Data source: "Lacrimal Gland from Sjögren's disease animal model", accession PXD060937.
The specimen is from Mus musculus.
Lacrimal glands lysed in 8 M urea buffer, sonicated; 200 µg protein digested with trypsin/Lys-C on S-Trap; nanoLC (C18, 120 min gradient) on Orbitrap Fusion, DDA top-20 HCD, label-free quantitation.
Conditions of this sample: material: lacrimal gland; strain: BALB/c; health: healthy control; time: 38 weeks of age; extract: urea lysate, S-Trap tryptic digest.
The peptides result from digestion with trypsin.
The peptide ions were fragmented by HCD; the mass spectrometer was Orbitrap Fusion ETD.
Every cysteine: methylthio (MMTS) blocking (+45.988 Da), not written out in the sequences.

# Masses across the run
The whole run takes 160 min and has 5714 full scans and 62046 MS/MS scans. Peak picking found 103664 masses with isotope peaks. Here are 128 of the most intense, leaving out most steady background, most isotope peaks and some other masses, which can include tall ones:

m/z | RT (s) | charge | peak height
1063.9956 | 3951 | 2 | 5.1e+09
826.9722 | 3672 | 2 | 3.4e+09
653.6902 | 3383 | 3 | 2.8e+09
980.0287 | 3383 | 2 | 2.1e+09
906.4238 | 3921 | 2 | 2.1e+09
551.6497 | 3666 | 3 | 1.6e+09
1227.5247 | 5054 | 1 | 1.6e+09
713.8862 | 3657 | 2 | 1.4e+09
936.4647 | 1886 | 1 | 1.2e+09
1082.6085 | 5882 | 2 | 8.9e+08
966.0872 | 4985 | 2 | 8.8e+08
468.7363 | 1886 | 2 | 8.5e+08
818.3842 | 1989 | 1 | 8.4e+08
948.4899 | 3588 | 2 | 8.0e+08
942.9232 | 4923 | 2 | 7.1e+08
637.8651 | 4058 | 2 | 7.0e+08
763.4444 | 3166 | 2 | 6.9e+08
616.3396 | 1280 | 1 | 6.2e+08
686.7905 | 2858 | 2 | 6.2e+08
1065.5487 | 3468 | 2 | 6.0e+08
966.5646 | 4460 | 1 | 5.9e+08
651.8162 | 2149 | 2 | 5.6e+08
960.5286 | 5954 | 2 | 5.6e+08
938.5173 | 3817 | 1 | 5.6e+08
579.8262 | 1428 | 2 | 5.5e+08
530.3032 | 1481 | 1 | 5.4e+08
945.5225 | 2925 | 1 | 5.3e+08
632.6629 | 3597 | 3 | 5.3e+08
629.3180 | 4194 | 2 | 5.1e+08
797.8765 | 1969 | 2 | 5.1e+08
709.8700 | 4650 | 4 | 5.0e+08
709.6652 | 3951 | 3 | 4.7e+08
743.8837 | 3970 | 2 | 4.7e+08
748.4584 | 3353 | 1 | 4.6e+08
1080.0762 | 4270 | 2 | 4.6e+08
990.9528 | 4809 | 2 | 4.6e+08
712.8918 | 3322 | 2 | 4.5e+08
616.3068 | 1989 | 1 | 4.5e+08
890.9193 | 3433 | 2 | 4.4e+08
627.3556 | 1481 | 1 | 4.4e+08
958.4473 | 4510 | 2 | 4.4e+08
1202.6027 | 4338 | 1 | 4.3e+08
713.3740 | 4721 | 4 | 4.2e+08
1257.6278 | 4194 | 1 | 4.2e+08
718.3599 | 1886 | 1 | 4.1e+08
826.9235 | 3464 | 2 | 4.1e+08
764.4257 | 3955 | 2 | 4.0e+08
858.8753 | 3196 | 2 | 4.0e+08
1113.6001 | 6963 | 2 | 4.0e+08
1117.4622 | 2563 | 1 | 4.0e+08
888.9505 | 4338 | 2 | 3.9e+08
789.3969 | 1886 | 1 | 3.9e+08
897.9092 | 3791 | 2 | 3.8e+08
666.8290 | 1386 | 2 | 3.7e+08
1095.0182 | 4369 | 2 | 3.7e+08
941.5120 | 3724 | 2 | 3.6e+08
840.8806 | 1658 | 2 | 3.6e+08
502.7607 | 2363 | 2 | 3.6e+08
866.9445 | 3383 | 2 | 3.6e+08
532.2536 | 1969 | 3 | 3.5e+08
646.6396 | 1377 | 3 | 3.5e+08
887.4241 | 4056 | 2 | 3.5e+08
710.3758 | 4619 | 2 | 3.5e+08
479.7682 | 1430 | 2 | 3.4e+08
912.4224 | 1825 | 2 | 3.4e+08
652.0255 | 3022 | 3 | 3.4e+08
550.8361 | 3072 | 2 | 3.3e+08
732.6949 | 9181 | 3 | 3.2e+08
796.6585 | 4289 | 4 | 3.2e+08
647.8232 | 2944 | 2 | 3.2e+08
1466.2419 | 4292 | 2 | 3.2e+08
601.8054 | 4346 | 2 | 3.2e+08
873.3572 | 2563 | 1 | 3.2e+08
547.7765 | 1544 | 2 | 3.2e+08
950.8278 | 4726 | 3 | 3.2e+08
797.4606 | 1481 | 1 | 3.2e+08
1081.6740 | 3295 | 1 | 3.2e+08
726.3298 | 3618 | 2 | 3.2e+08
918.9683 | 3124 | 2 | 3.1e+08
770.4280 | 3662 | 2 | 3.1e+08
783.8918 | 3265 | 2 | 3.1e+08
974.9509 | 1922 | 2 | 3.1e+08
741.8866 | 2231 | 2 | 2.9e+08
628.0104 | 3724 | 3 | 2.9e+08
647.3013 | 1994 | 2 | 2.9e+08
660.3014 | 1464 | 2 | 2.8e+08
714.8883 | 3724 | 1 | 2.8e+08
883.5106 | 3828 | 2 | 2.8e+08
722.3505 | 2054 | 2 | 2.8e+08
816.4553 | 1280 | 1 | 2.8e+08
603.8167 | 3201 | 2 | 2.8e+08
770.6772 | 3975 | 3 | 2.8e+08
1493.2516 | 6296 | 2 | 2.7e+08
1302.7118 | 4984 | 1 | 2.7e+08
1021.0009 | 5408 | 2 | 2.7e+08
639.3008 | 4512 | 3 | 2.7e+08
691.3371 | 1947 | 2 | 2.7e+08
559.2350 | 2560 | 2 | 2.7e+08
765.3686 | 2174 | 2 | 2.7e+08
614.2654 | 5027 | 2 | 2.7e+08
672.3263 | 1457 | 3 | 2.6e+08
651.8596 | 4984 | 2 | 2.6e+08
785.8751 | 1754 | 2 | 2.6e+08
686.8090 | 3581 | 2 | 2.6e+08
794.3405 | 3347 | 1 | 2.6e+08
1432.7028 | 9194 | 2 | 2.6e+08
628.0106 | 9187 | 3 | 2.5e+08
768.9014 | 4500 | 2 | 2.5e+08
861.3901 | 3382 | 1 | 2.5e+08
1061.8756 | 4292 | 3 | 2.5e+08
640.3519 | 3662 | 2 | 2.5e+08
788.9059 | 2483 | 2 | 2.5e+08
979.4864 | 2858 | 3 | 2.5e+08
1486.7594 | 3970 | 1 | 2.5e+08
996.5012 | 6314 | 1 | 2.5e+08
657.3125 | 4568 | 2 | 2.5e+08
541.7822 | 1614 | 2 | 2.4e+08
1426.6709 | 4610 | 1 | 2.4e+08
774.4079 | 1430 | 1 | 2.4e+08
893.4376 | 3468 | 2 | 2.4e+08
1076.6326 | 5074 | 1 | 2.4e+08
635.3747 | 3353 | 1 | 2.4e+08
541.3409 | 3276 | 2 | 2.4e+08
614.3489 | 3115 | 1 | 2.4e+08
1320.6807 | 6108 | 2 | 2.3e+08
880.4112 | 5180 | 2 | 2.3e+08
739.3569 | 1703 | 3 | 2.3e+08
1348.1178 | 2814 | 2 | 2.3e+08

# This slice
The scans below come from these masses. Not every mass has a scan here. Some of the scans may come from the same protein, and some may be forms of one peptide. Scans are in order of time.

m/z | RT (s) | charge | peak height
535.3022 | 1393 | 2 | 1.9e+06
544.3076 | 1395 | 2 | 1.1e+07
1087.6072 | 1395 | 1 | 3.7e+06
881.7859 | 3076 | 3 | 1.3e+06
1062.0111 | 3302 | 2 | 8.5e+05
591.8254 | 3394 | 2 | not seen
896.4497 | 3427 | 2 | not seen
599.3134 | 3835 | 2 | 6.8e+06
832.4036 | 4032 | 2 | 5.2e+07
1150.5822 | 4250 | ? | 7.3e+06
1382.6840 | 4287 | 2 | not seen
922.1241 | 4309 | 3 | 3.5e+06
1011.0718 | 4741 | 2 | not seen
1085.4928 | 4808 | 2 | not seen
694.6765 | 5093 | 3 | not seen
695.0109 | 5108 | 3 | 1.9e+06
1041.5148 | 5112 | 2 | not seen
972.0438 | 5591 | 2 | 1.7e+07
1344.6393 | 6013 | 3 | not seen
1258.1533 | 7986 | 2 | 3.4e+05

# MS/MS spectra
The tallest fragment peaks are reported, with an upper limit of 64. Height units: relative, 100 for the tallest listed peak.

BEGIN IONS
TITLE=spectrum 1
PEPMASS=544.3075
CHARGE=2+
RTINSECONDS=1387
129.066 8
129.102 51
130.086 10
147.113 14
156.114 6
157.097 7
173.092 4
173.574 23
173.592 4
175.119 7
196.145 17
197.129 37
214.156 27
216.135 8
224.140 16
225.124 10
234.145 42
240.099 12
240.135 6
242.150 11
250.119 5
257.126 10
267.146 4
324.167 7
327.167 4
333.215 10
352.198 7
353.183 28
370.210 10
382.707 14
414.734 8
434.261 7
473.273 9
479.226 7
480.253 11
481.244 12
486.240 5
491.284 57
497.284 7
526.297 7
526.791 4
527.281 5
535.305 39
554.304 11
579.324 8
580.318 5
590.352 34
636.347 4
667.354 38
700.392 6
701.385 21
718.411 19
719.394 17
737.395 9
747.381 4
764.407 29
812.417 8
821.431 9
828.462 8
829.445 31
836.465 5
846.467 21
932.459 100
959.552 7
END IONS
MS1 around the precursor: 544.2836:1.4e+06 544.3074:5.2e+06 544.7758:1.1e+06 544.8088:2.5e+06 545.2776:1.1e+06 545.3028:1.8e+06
Assigned peaks: y1 +K (147.113), y2 +S (234.145), y3 +V (333.215), y4 +T (434.261), y5 +G (491.284), y6 +V (590.352), y7 +Q (718.411), y8 +Q (846.467), y9 +L (959.552), b2 +QL (242.150), b3 +Q (370.210), y1-H2O (129.102), y1-NH3 (130.086), y2-H2O (216.135), y5-H2O (473.273), y7-NH3 (701.385), y8-H2O (828.462), y8-NH3 (829.445), y8-H2O++ (414.734), b2-H2O (224.140), b2-NH3 (225.124), b3-H2O (352.198), b3-NH3 (353.183), b4-H2O (480.253), b4-NH3 (481.244), b5-H2O (579.324), b6-H2O (636.347), b7-H2O (737.395), b8-H2O (836.465), a2 (214.156), prec-H2O++ (535.305), int(VG) (157.097), int(QQ) (257.126)
Candidate: QLQQVGTVSK
Confidence: secure, 99%
Next best: none found

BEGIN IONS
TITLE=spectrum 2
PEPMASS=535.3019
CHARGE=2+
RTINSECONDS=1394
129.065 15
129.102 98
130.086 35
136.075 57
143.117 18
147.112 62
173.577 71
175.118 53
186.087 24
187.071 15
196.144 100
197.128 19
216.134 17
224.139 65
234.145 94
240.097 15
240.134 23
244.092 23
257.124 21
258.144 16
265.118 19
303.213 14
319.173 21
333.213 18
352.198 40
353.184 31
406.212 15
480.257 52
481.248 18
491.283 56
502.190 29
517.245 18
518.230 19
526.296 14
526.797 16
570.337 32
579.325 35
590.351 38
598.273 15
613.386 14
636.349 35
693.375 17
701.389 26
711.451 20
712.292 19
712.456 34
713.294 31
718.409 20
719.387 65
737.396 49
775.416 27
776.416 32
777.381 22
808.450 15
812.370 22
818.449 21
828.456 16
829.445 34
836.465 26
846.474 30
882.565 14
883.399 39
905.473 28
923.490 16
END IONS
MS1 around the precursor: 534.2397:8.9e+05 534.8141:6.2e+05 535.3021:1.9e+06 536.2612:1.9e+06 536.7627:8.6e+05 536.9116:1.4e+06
Assigned peaks: no ion series assigned
Candidate: unidentified

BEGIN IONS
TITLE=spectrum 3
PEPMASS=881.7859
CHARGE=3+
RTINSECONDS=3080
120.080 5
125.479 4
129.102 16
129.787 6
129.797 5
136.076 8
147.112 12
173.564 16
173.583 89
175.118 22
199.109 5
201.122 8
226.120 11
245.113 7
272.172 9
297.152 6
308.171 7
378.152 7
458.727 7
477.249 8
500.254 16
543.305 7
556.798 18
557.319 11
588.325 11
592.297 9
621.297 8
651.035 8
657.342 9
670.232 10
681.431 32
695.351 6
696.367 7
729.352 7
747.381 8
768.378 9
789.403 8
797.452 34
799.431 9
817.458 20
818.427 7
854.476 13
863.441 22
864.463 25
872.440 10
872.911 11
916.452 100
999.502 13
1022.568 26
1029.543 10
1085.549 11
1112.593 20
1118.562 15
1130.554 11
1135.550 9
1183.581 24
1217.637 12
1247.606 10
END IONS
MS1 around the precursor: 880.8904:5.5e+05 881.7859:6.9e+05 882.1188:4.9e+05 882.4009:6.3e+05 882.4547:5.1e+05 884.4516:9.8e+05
Assigned peaks: y1 +R (175.118), y5 (477.249), y9 (916.452), y9++ (458.727), y10 +I (1029.543), b5 (588.325), b10 (999.502), b10++ (500.254), b11 +I (1112.593), b11++ (556.798), b17++ (864.463), int(GPA) (226.120), int(HIG) (308.171)
Candidate: THVHIGEGPAIISNSTIPENVTSGGR
Confidence: probable, 90%
Next best: none found

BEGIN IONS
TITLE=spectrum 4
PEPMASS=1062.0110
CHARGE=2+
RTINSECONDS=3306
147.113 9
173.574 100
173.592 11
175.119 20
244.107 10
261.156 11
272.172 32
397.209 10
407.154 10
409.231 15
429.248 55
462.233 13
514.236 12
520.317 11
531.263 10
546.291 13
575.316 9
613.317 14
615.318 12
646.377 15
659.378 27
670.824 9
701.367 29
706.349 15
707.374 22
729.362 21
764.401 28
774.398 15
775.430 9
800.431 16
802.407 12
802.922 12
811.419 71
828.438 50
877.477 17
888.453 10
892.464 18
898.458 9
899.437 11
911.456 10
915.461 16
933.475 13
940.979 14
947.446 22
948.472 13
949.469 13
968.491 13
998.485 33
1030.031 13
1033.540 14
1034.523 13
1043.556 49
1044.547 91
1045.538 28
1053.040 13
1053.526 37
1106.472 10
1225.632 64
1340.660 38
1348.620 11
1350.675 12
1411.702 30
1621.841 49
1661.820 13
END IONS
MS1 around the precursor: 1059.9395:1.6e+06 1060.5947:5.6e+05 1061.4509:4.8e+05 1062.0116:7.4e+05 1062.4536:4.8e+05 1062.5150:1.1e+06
Assigned peaks: y1 +K (147.113), y2 +N (261.156), y4 +NS (462.233), y5 +L (575.316), y7 +SL (775.430), b3 +TCR (407.154), b10 (1106.472), b12 +IE (1348.620), b15 +SLL (1661.820), y13-H2O++ (707.374)
Candidate: TCRPSTQSAQIESLLNSNK
Confidence: probable, 90%
Next best: none found

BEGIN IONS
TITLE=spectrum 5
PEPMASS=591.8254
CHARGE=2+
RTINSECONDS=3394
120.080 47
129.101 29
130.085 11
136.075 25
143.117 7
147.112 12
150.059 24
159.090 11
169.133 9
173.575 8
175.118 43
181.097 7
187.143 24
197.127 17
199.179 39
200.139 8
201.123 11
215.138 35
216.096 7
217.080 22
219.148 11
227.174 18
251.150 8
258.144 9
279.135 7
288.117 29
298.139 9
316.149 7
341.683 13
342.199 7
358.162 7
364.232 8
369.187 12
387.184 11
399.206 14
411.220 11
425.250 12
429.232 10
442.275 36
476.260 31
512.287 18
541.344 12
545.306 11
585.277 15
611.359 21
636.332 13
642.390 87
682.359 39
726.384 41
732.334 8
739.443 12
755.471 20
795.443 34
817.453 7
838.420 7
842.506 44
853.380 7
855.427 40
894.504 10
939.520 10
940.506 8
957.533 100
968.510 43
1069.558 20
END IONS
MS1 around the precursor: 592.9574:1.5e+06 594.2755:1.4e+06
Assigned peaks: y1 +R (175.118), y3 +SH (399.206), y4 +I (512.287), y5 +V (611.359), y6 +D (726.384), y7 +E (855.427), y8 +L (968.510), y9 +T (1069.558), b2 +IT (215.138), b2-H2O (197.127), a2 (187.143)
Candidate: ITLEDVISHR
Confidence: secure, 99%
Next best: none found

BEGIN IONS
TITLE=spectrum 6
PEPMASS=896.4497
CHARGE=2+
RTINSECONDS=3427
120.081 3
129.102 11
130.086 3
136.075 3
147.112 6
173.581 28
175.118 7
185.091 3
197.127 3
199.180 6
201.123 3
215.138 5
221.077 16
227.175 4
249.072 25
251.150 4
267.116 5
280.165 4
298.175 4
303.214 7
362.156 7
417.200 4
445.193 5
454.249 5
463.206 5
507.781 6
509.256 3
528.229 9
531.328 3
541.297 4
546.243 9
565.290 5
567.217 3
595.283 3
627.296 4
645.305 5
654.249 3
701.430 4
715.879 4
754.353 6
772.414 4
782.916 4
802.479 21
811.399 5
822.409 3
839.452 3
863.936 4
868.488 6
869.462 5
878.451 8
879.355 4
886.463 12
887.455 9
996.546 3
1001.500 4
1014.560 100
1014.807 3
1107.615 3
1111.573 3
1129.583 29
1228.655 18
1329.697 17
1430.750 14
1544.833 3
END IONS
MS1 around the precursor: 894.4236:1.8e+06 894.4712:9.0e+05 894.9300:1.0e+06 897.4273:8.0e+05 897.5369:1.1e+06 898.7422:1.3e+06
Assigned peaks: y1 +K (147.112), y2 +R (303.214), y4 +ID (531.328), y6 +GI (701.430), y7 +T (802.479), y9 +PD (1014.560), y9++ (507.781), y10 +D (1129.583), y10++ (565.290), y11 +V (1228.655), y12 +T (1329.697), y13 +T (1430.750), y13++ (715.879), y14++ +L (772.414), b2 +CV (249.072), b3 +L (362.156), b4 +T (463.206), y1-H2O (129.102), y1-NH3 (130.086), y9-H2O (996.546), y10-H2O (1111.573), b4-H2O (445.193), b5-H2O (546.243), b6-H2O (645.305), a2 (221.077), prec-H2O++ (887.455), int(LT-H2O) (197.127), int(II-CO) (199.180), int(TV) (201.123), int(LT) (215.138), int(II) (227.175), int(TTVD) (417.200)
Candidate: CVLTTVDPDTGIIDRK
Confidence: secure, 99%
Next best: none found

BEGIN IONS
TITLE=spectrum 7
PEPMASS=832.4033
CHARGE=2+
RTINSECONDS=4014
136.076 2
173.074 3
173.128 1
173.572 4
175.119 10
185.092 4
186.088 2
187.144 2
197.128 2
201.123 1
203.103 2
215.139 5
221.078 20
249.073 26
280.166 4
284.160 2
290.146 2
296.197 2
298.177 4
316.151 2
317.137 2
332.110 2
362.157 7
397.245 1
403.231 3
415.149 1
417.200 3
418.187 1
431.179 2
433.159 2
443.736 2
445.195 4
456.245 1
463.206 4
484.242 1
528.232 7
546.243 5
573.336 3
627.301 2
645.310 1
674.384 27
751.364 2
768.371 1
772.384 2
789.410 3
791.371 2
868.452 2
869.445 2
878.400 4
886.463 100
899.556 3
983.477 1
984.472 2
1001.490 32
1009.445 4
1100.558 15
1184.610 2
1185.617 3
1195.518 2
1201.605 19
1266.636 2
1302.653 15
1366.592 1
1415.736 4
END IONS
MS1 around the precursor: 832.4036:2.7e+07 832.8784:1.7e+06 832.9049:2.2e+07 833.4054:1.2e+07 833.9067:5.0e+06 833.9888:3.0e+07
Compared with scan 6, this peptide measures about 128.09 Da lighter. Shared peaks include that scan's b2, b3 and b4. Shifted by that mass: that scan's y2 to 175.119 (y1 here), y4 to 403.231 (y3 here), y6 to 573.336 (y5 here), y7 to 674.384 (y6 here), y9 to 886.463 (y8 here).
Assigned peaks: y1 +R (175.119), y2 +D (290.146), y3 +I (403.231), y5 +GI (573.336), y6 +T (674.384), y7 +D (789.410), y8 +P (886.463), y8++ (443.736), y9 +D (1001.490), y10 +V (1100.558), y11 +T (1201.605), y12 +T (1302.653), y13 +L (1415.736), b2 +CV (249.073), b3 +L (362.157), b4 +T (463.206), y7-NH3 (772.384), y8-H2O (868.452), y9-H2O (983.477), y9-NH3 (984.472), b4-H2O (445.195), b5-H2O (546.243), b6-H2O (645.310), a2 (221.078), int(TV-CO) (173.128), int(TT-H2O) (185.092), int(LT-CO) (187.144), int(LT-H2O) (197.128), int(TV) (201.123), int(TT) (203.103), int(LT) (215.139), int(TVD) (316.151), int(TTVD) (417.200), int(PDTGI) (484.242)
Candidate: CVLTTVDPDTGIIDR
Confidence: secure, 99%
Next best: none found

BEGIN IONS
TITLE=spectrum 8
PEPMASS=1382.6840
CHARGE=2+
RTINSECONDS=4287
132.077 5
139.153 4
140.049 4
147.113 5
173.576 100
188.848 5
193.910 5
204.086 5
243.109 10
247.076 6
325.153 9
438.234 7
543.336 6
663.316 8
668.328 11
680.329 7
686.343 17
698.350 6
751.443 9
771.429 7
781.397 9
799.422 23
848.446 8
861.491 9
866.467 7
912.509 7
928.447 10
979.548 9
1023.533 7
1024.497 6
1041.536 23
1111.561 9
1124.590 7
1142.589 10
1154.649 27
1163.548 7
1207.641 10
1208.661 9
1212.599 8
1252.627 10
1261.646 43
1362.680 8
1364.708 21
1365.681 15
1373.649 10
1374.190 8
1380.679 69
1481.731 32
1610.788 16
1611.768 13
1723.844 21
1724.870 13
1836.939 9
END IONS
Assigned peaks: y1 +K (147.113), y10 (1212.599), y12 +PA (1380.679), y14 +ET (1610.788), y15 +L (1723.844), y16 +I (1836.939), y23++ (1261.646), b2 +NQ (243.109), b7 (698.350), b9 +TE (928.447), b10 +I (1041.536), b14 (1481.731), y12-H2O (1362.680), y23-H2O++ (1252.627), b7-H2O (680.329), b8-H2O (781.397), b10-NH3 (1024.497), prec-NH3++ (1374.190)
Candidate: NQPGSTLTEILETPATEQQELEHAK
Confidence: probable, 90%
Next best: none found

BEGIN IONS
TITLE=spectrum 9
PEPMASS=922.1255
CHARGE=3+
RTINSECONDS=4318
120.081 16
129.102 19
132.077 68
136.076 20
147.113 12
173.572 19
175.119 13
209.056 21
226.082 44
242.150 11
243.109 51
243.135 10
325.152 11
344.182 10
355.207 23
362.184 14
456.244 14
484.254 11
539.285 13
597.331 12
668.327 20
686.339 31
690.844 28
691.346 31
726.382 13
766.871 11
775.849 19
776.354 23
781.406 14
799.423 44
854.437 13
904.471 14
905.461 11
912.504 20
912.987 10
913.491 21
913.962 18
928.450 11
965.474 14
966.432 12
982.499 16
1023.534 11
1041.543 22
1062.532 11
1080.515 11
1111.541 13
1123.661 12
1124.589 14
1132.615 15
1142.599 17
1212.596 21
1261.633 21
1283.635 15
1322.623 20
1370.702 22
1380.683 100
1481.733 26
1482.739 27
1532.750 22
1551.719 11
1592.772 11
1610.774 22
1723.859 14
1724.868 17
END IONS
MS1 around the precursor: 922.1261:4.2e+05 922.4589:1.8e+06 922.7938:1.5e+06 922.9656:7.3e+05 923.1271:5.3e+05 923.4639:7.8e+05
Same neutral mass as scan 8, in a different charge state. The peaks in common include scan 8's b9, b14, y1, y10, y12, y14, y15 and y23++.
Assigned peaks: y1 +K (147.113), y3 +HA (355.207), y4 +E (484.254), y5 +L (597.331), y6 +E (726.382), y7 +Q (854.437), y8 +Q (982.499), y9 +E (1111.541), y10 +T (1212.596), y12 +PA (1380.683), y12++ (690.844), y14 +ET (1610.774), y15 +L (1723.859), y23++ (1261.633), b2 +NQ (243.109), b9 (928.450), b12 +ILE (1283.635), b14 +TP (1481.733), y1-H2O (129.102), y8-NH3 (965.474), y14-H2O (1592.772), b2-NH3 (226.082), int(LTE) (344.182), int(PGSTL) (456.244), y12++ 13C (691.346), b14 13C (1482.739), y15 13C (1724.868)
Candidate: NQPGSTLTEILETPATEQQELEHAK
Confidence: secure, 99%
Next best: none found

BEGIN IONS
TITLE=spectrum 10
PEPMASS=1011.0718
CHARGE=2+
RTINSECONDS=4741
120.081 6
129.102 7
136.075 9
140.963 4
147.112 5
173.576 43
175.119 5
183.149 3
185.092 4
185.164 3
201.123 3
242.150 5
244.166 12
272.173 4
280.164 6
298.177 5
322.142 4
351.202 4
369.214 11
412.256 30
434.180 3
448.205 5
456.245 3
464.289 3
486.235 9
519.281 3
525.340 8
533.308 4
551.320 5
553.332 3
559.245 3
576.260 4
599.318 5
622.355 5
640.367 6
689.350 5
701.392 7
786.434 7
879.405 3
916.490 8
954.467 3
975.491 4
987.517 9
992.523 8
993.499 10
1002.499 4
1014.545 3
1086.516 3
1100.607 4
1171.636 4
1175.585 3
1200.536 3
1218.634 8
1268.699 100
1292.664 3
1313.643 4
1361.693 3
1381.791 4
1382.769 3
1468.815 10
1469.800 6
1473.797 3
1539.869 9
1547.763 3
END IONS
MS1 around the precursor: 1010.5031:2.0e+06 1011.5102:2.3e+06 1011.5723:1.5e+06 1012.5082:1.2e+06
Assigned peaks: y1 +R (175.119), y5 (533.308), y7 +PA (701.392), y9 +SQ (916.490), y10 +A (987.517), y11 +L (1100.607), y12 +A (1171.636), y13 +P (1268.699), y14 +L (1381.791), y15 +S (1468.815), y16 +A (1539.869), b4 (369.214), b6 +LA (553.332), b7 +S (640.367), b4-H2O (351.202), b5-H2O (464.289), b7-H2O (622.355), a6 (525.340), int(PS) (185.092), int(SL) (201.123), int(LPS-H2O) (280.164), int(LPS) (298.177), int(PSLAS) (456.245)
Candidate: ALPSLASLPALASQPALASSR
Confidence: secure, 99%
Next best: none found
Apparently also in the isolation window: LVSQDNFGFDLPAVEAATK, 2+, precursor 1011.51. Ions: y1 (147.112), y5 (519.281), y8 (786.434), y10 (1014.545), y12 (1218.634)

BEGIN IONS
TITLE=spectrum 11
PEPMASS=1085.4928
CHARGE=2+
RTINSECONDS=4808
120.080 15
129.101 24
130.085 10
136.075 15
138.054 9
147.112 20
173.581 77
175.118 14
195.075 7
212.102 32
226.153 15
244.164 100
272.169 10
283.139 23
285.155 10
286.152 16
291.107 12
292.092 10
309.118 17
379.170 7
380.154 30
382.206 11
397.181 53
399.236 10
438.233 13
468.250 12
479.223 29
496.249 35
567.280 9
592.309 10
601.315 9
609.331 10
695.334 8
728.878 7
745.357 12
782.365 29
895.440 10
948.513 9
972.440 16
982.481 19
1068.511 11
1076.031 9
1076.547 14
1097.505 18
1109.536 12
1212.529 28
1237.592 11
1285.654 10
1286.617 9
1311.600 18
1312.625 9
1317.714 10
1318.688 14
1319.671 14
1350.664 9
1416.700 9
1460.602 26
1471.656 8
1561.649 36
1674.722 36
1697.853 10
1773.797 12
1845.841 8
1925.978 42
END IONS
Assigned peaks: y1 +K (147.112), y3 +YQ (438.233), y4 +E (567.280), y5 +Q (695.334), y6 +S (782.365), y7 +L (895.440), y8 +S (982.481), y9 +D (1097.505), y10 +D (1212.529), y11 +V (1311.600), y12 +C (1460.602), y13 +T (1561.649), y14 +L (1674.722), y15 +V (1773.797), b2 +NP (212.102), b4 +NA (397.181), b5 +V (496.249), b6 +L (609.331), y1-H2O (129.101), y1-NH3 (130.085), b2-NH3 (195.075), b3-NH3 (309.118), b4-H2O (379.170), b4-NH3 (380.154), b5-NH3 (479.223), b6-NH3 (592.309), int(PNA) (283.139), int(NAV) (285.155), int(PNAV) (382.206), imm Y (136.075)
Candidate: NPNAVLTCVDDSLSQEYQK
Confidence: secure, 99%
Next best: none found

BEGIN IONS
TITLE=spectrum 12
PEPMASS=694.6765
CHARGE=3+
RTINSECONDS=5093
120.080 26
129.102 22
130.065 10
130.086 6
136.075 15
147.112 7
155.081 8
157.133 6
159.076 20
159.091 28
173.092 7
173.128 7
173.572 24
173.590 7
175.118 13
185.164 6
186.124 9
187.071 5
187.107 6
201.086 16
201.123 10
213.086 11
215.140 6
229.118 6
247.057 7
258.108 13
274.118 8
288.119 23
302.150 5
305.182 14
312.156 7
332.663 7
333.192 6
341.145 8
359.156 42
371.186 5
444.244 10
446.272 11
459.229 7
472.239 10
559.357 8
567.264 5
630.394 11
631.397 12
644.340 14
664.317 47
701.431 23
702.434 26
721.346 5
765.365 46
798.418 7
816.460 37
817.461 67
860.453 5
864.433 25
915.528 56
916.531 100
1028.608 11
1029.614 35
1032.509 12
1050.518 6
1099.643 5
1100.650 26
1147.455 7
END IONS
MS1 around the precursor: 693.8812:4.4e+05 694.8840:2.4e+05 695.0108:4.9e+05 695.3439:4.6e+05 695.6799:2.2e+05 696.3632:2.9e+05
Assigned peaks: y1 +K (147.112), y3 +SA (305.182), y5 +CI (567.264), y6 +P (664.317), y6++ (332.663), y7 +T (765.365), y8 +V (864.433), y9 +W (1050.518), b2 +GK (186.124), b3 +F (333.192), b6 +PDV (644.340), b8 +PG (798.418), b10 +FS (1032.509), y1-H2O (129.102), y1-NH3 (130.086), y2-NH3 (201.123), int(PGF) (302.150), int(PDV) (312.156), imm F (120.080), imm W (159.091)
Candidate: GKFPDVPGFSWVTPCISAK
Confidence: secure, 99%
Next best: none found
Apparently also in the isolation window: TGEAIVDAALSALR, 2+, precursor 693.88. Ions: b2 (159.076), y1 (175.118), b3 (288.119), b4 (359.156), y4 (446.272), b5 (472.239), y5 (559.357), y6 (630.394), y7 (701.431), y8 (816.460), y9 (915.528), y10 (1028.608), y11 (1099.643)

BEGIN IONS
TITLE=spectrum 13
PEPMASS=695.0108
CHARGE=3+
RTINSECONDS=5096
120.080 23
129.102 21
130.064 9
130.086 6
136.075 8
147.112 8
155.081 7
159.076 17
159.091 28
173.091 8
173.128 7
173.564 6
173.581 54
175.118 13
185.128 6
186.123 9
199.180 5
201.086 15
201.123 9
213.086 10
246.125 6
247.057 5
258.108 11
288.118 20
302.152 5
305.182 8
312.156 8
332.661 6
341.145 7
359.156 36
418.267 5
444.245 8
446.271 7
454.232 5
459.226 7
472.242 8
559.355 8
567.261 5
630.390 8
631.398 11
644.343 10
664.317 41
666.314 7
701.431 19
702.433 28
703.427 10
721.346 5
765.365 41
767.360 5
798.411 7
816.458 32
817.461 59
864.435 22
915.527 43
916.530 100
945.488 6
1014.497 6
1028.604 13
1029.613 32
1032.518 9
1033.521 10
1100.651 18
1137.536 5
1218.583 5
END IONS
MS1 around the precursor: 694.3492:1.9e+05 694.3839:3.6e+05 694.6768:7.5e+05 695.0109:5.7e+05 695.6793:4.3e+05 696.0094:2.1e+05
Assigned peaks: y1 +K (147.112), y3 +SA (305.182), y4 +I (418.267), y5 +C (567.261), y6 +P (664.317), y6++ (332.661), y7 +T (765.365), y8 +V (864.435), y10 +SW (1137.536), b2 +GK (186.123), b6 (644.343), b8 +PG (798.411), b9 +F (945.488), b10 +S (1032.518), b11 +W (1218.583), y1-H2O (129.102), y1-NH3 (130.086), y2-NH3 (201.123), b10-H2O (1014.497), int(PGF) (302.152), int(PDV) (312.156), int(FPDV) (459.226), imm F (120.080), imm W (159.091), b10 13C (1033.521)
Candidate: GKFPDVPGFSWVTPCISAK via the M+1 peak
Confidence: secure, 99%
Next best: none found

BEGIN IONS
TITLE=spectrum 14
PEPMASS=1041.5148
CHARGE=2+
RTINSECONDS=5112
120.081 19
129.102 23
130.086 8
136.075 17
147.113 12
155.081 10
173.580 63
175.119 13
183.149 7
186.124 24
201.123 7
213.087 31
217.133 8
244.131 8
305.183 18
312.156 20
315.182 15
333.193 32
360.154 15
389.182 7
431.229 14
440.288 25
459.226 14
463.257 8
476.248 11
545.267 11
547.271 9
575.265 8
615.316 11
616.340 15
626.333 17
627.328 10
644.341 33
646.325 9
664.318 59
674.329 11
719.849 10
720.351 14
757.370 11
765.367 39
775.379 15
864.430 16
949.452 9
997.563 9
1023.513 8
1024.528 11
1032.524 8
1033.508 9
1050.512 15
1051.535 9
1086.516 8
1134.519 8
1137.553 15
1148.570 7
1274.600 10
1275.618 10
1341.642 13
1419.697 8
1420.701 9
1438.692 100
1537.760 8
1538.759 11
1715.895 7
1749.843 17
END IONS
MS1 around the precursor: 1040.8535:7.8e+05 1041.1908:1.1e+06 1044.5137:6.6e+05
The same neutral mass as scan 12, at another charge and at about the same time. The peaks in common include that scan's b6, b10, y1, y3, y6, y7, y8 and y9.
Assigned peaks: y1 +K (147.113), y3 +SA (305.183), y6 +PCI (664.318), y7 +T (765.367), y8 +V (864.430), y9 +W (1050.512), y10 +S (1137.553), y12 +GF (1341.642), y13 +P (1438.692), y13++ (719.849), y14 +V (1537.760), y16 +PD (1749.843), b2 +GK (186.124), b3 +F (333.193), b5 +PD (545.267), b6 +V (644.341), b10 (1032.524), y1-H2O (129.102), y1-NH3 (130.086), y2-NH3 (201.123), y13-H2O (1420.701), b3-H2O (315.182), b6-H2O (626.333), int(PG) (155.081), int(PD) (213.087), int(PDV) (312.156), int(FPD) (360.154), int(PGFS) (389.182), int(FPDV) (459.226), int(PGFSW) (575.265), int(PGFSWV) (674.329), imm F (120.081), y13++ 13C (720.351), y14 13C (1538.759)
Candidate: GKFPDVPGFSWVTPCISAK
Confidence: secure, 99%
Next best: none found

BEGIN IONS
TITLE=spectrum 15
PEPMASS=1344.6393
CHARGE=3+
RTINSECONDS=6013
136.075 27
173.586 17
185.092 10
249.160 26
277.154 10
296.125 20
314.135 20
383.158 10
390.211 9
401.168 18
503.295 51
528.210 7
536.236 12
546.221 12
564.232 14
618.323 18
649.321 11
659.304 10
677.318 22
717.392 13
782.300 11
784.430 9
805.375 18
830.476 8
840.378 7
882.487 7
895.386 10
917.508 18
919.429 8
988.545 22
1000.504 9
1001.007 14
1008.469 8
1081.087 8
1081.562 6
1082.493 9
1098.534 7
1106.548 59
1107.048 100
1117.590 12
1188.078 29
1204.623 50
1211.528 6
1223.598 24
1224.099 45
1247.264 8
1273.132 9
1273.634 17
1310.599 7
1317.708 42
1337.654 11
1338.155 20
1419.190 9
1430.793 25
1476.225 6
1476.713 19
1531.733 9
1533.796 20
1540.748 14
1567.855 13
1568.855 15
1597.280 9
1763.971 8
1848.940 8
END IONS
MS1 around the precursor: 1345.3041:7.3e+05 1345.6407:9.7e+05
Assigned peaks: y3 +NTR (390.211), y4 +L (503.295), y5 +D (618.323), y6 +V (717.392), y7 +L (830.476), y8 +S (917.508), y9 +A (988.545), y10 +E (1117.590), y11 +S (1204.623), y12 +I (1317.708), y13 +L (1430.793), y14 +H (1567.855), y14++ (784.430), y16 +PV (1763.971), y16++ (882.487), y18++ +CS (1000.504), y20++ +PD (1106.548), y21++ +Y (1188.078), y22++ +A (1223.598), y23++ +V (1273.132), y24++ +E (1337.654), y25++ +Y (1419.190), b2 +LY (277.154), b6 (677.318), b7 +Y (840.378), y27-NH3++ (1531.733), b6-H2O (659.304), a2 (249.160), a6 (649.321), int(PS) (185.092), int(PSE-H2O) (296.125), int(PSE) (314.135), int(PSES) (401.168), int(PSESY) (564.232), imm Y (136.075), y18++ 13C (1001.007), y20++ 13C (1107.048), y22++ 13C (1224.099), y23++ 13C (1273.634), y24++ 13C (1338.155), y14 13C (1568.855)
Candidate: LYPSESYLQNYEVAYPDCSPVHLISEASLVDLNTR
Confidence: secure, 99%
Next best: none found

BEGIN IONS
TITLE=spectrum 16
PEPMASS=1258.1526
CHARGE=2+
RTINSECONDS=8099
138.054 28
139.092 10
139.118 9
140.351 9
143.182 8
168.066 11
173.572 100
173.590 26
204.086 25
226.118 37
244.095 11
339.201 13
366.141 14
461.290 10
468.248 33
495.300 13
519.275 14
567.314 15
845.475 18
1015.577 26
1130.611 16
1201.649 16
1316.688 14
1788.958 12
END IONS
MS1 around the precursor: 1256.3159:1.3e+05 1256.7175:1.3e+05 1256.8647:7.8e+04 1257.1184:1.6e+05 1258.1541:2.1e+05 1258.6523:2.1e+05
Assigned peaks: y5 (519.275), y8 +LNV (845.475), y10 +GI (1015.577), y11 +N[Deamidated] (1130.611), y12 +A (1201.649), y13 +D (1316.688), b5 (495.300), int(AN[Deamidated]G) (244.095), int(PQIE) (468.248), int(PQIEV) (567.314)
Candidate: GVPQIEVTFDIDAN[Deamidated]GILNVSAVDK
Confidence: probable, 90%
Next best: none found

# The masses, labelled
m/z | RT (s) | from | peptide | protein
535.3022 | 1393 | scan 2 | no label | -
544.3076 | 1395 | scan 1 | QLQQVGTVSK | Mtarc2
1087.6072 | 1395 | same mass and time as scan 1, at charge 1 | QLQQVGTVSK | Mtarc2
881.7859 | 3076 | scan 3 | THVHIGEGPAIISNSTIPENVTSGGR | Tbc1d4
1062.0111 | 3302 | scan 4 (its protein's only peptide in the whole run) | TCRPSTQSAQIESLLNSNK | Mgat2 (rests on one peptide)
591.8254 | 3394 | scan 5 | ITLEDVISHR | Iqgap2
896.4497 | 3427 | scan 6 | CVLTTVDPDTGIIDRK | Mtarc2
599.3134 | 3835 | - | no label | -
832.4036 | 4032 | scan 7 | CVLTTVDPDTGIIDR | Mtarc2
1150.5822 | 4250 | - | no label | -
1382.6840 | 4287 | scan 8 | NQPGSTLTEILETPATEQQELEHAK | a variant or close relative of Iqgap2
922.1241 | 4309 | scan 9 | NQPGSTLTEILETPATEQQELEHAK | a variant or close relative of Iqgap2
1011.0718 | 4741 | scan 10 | ALPSLASLPALASQPALASSR | Tbc1d4
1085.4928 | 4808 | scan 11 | NPNAVLTCVDDSLSQEYQK | Iqgap2
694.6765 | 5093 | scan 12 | GKFPDVPGFSWVTPCISAK | Arg1
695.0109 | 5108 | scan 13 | GKFPDVPGFSWVTPCISAK via the M+1 peak | Arg1
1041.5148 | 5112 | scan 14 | GKFPDVPGFSWVTPCISAK | Arg1
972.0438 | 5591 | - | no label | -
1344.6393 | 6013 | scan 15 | LYPSESYLQNYEVAYPDCSPVHLISEASLVDLNTR | Mtarc2
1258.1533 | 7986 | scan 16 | GVPQIEVTFDIDAN[Deamidated]GILNVSAVDK | Hspa8

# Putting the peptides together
- Scans 1, 6, 7 and 15: 4 peptides of Mitochondrial amidoxime reducing component 2 (Mtarc2, Q922Q1). These scans cover residues 50-59, 194-228 and 274-289 of its 338 residues.
- Scans 3 and 10: 2 peptides of TBC1 domain family member 4 (Tbc1d4, Q8BYJ6). These scans cover residues 279-299 and 535-560 of its 1307 residues.
- Scans 5, 8, 9 and 11: 3 peptides of Ras GTPase-activating-like protein IQGAP2 (Iqgap2, Q3UQ44) or of its close relatives.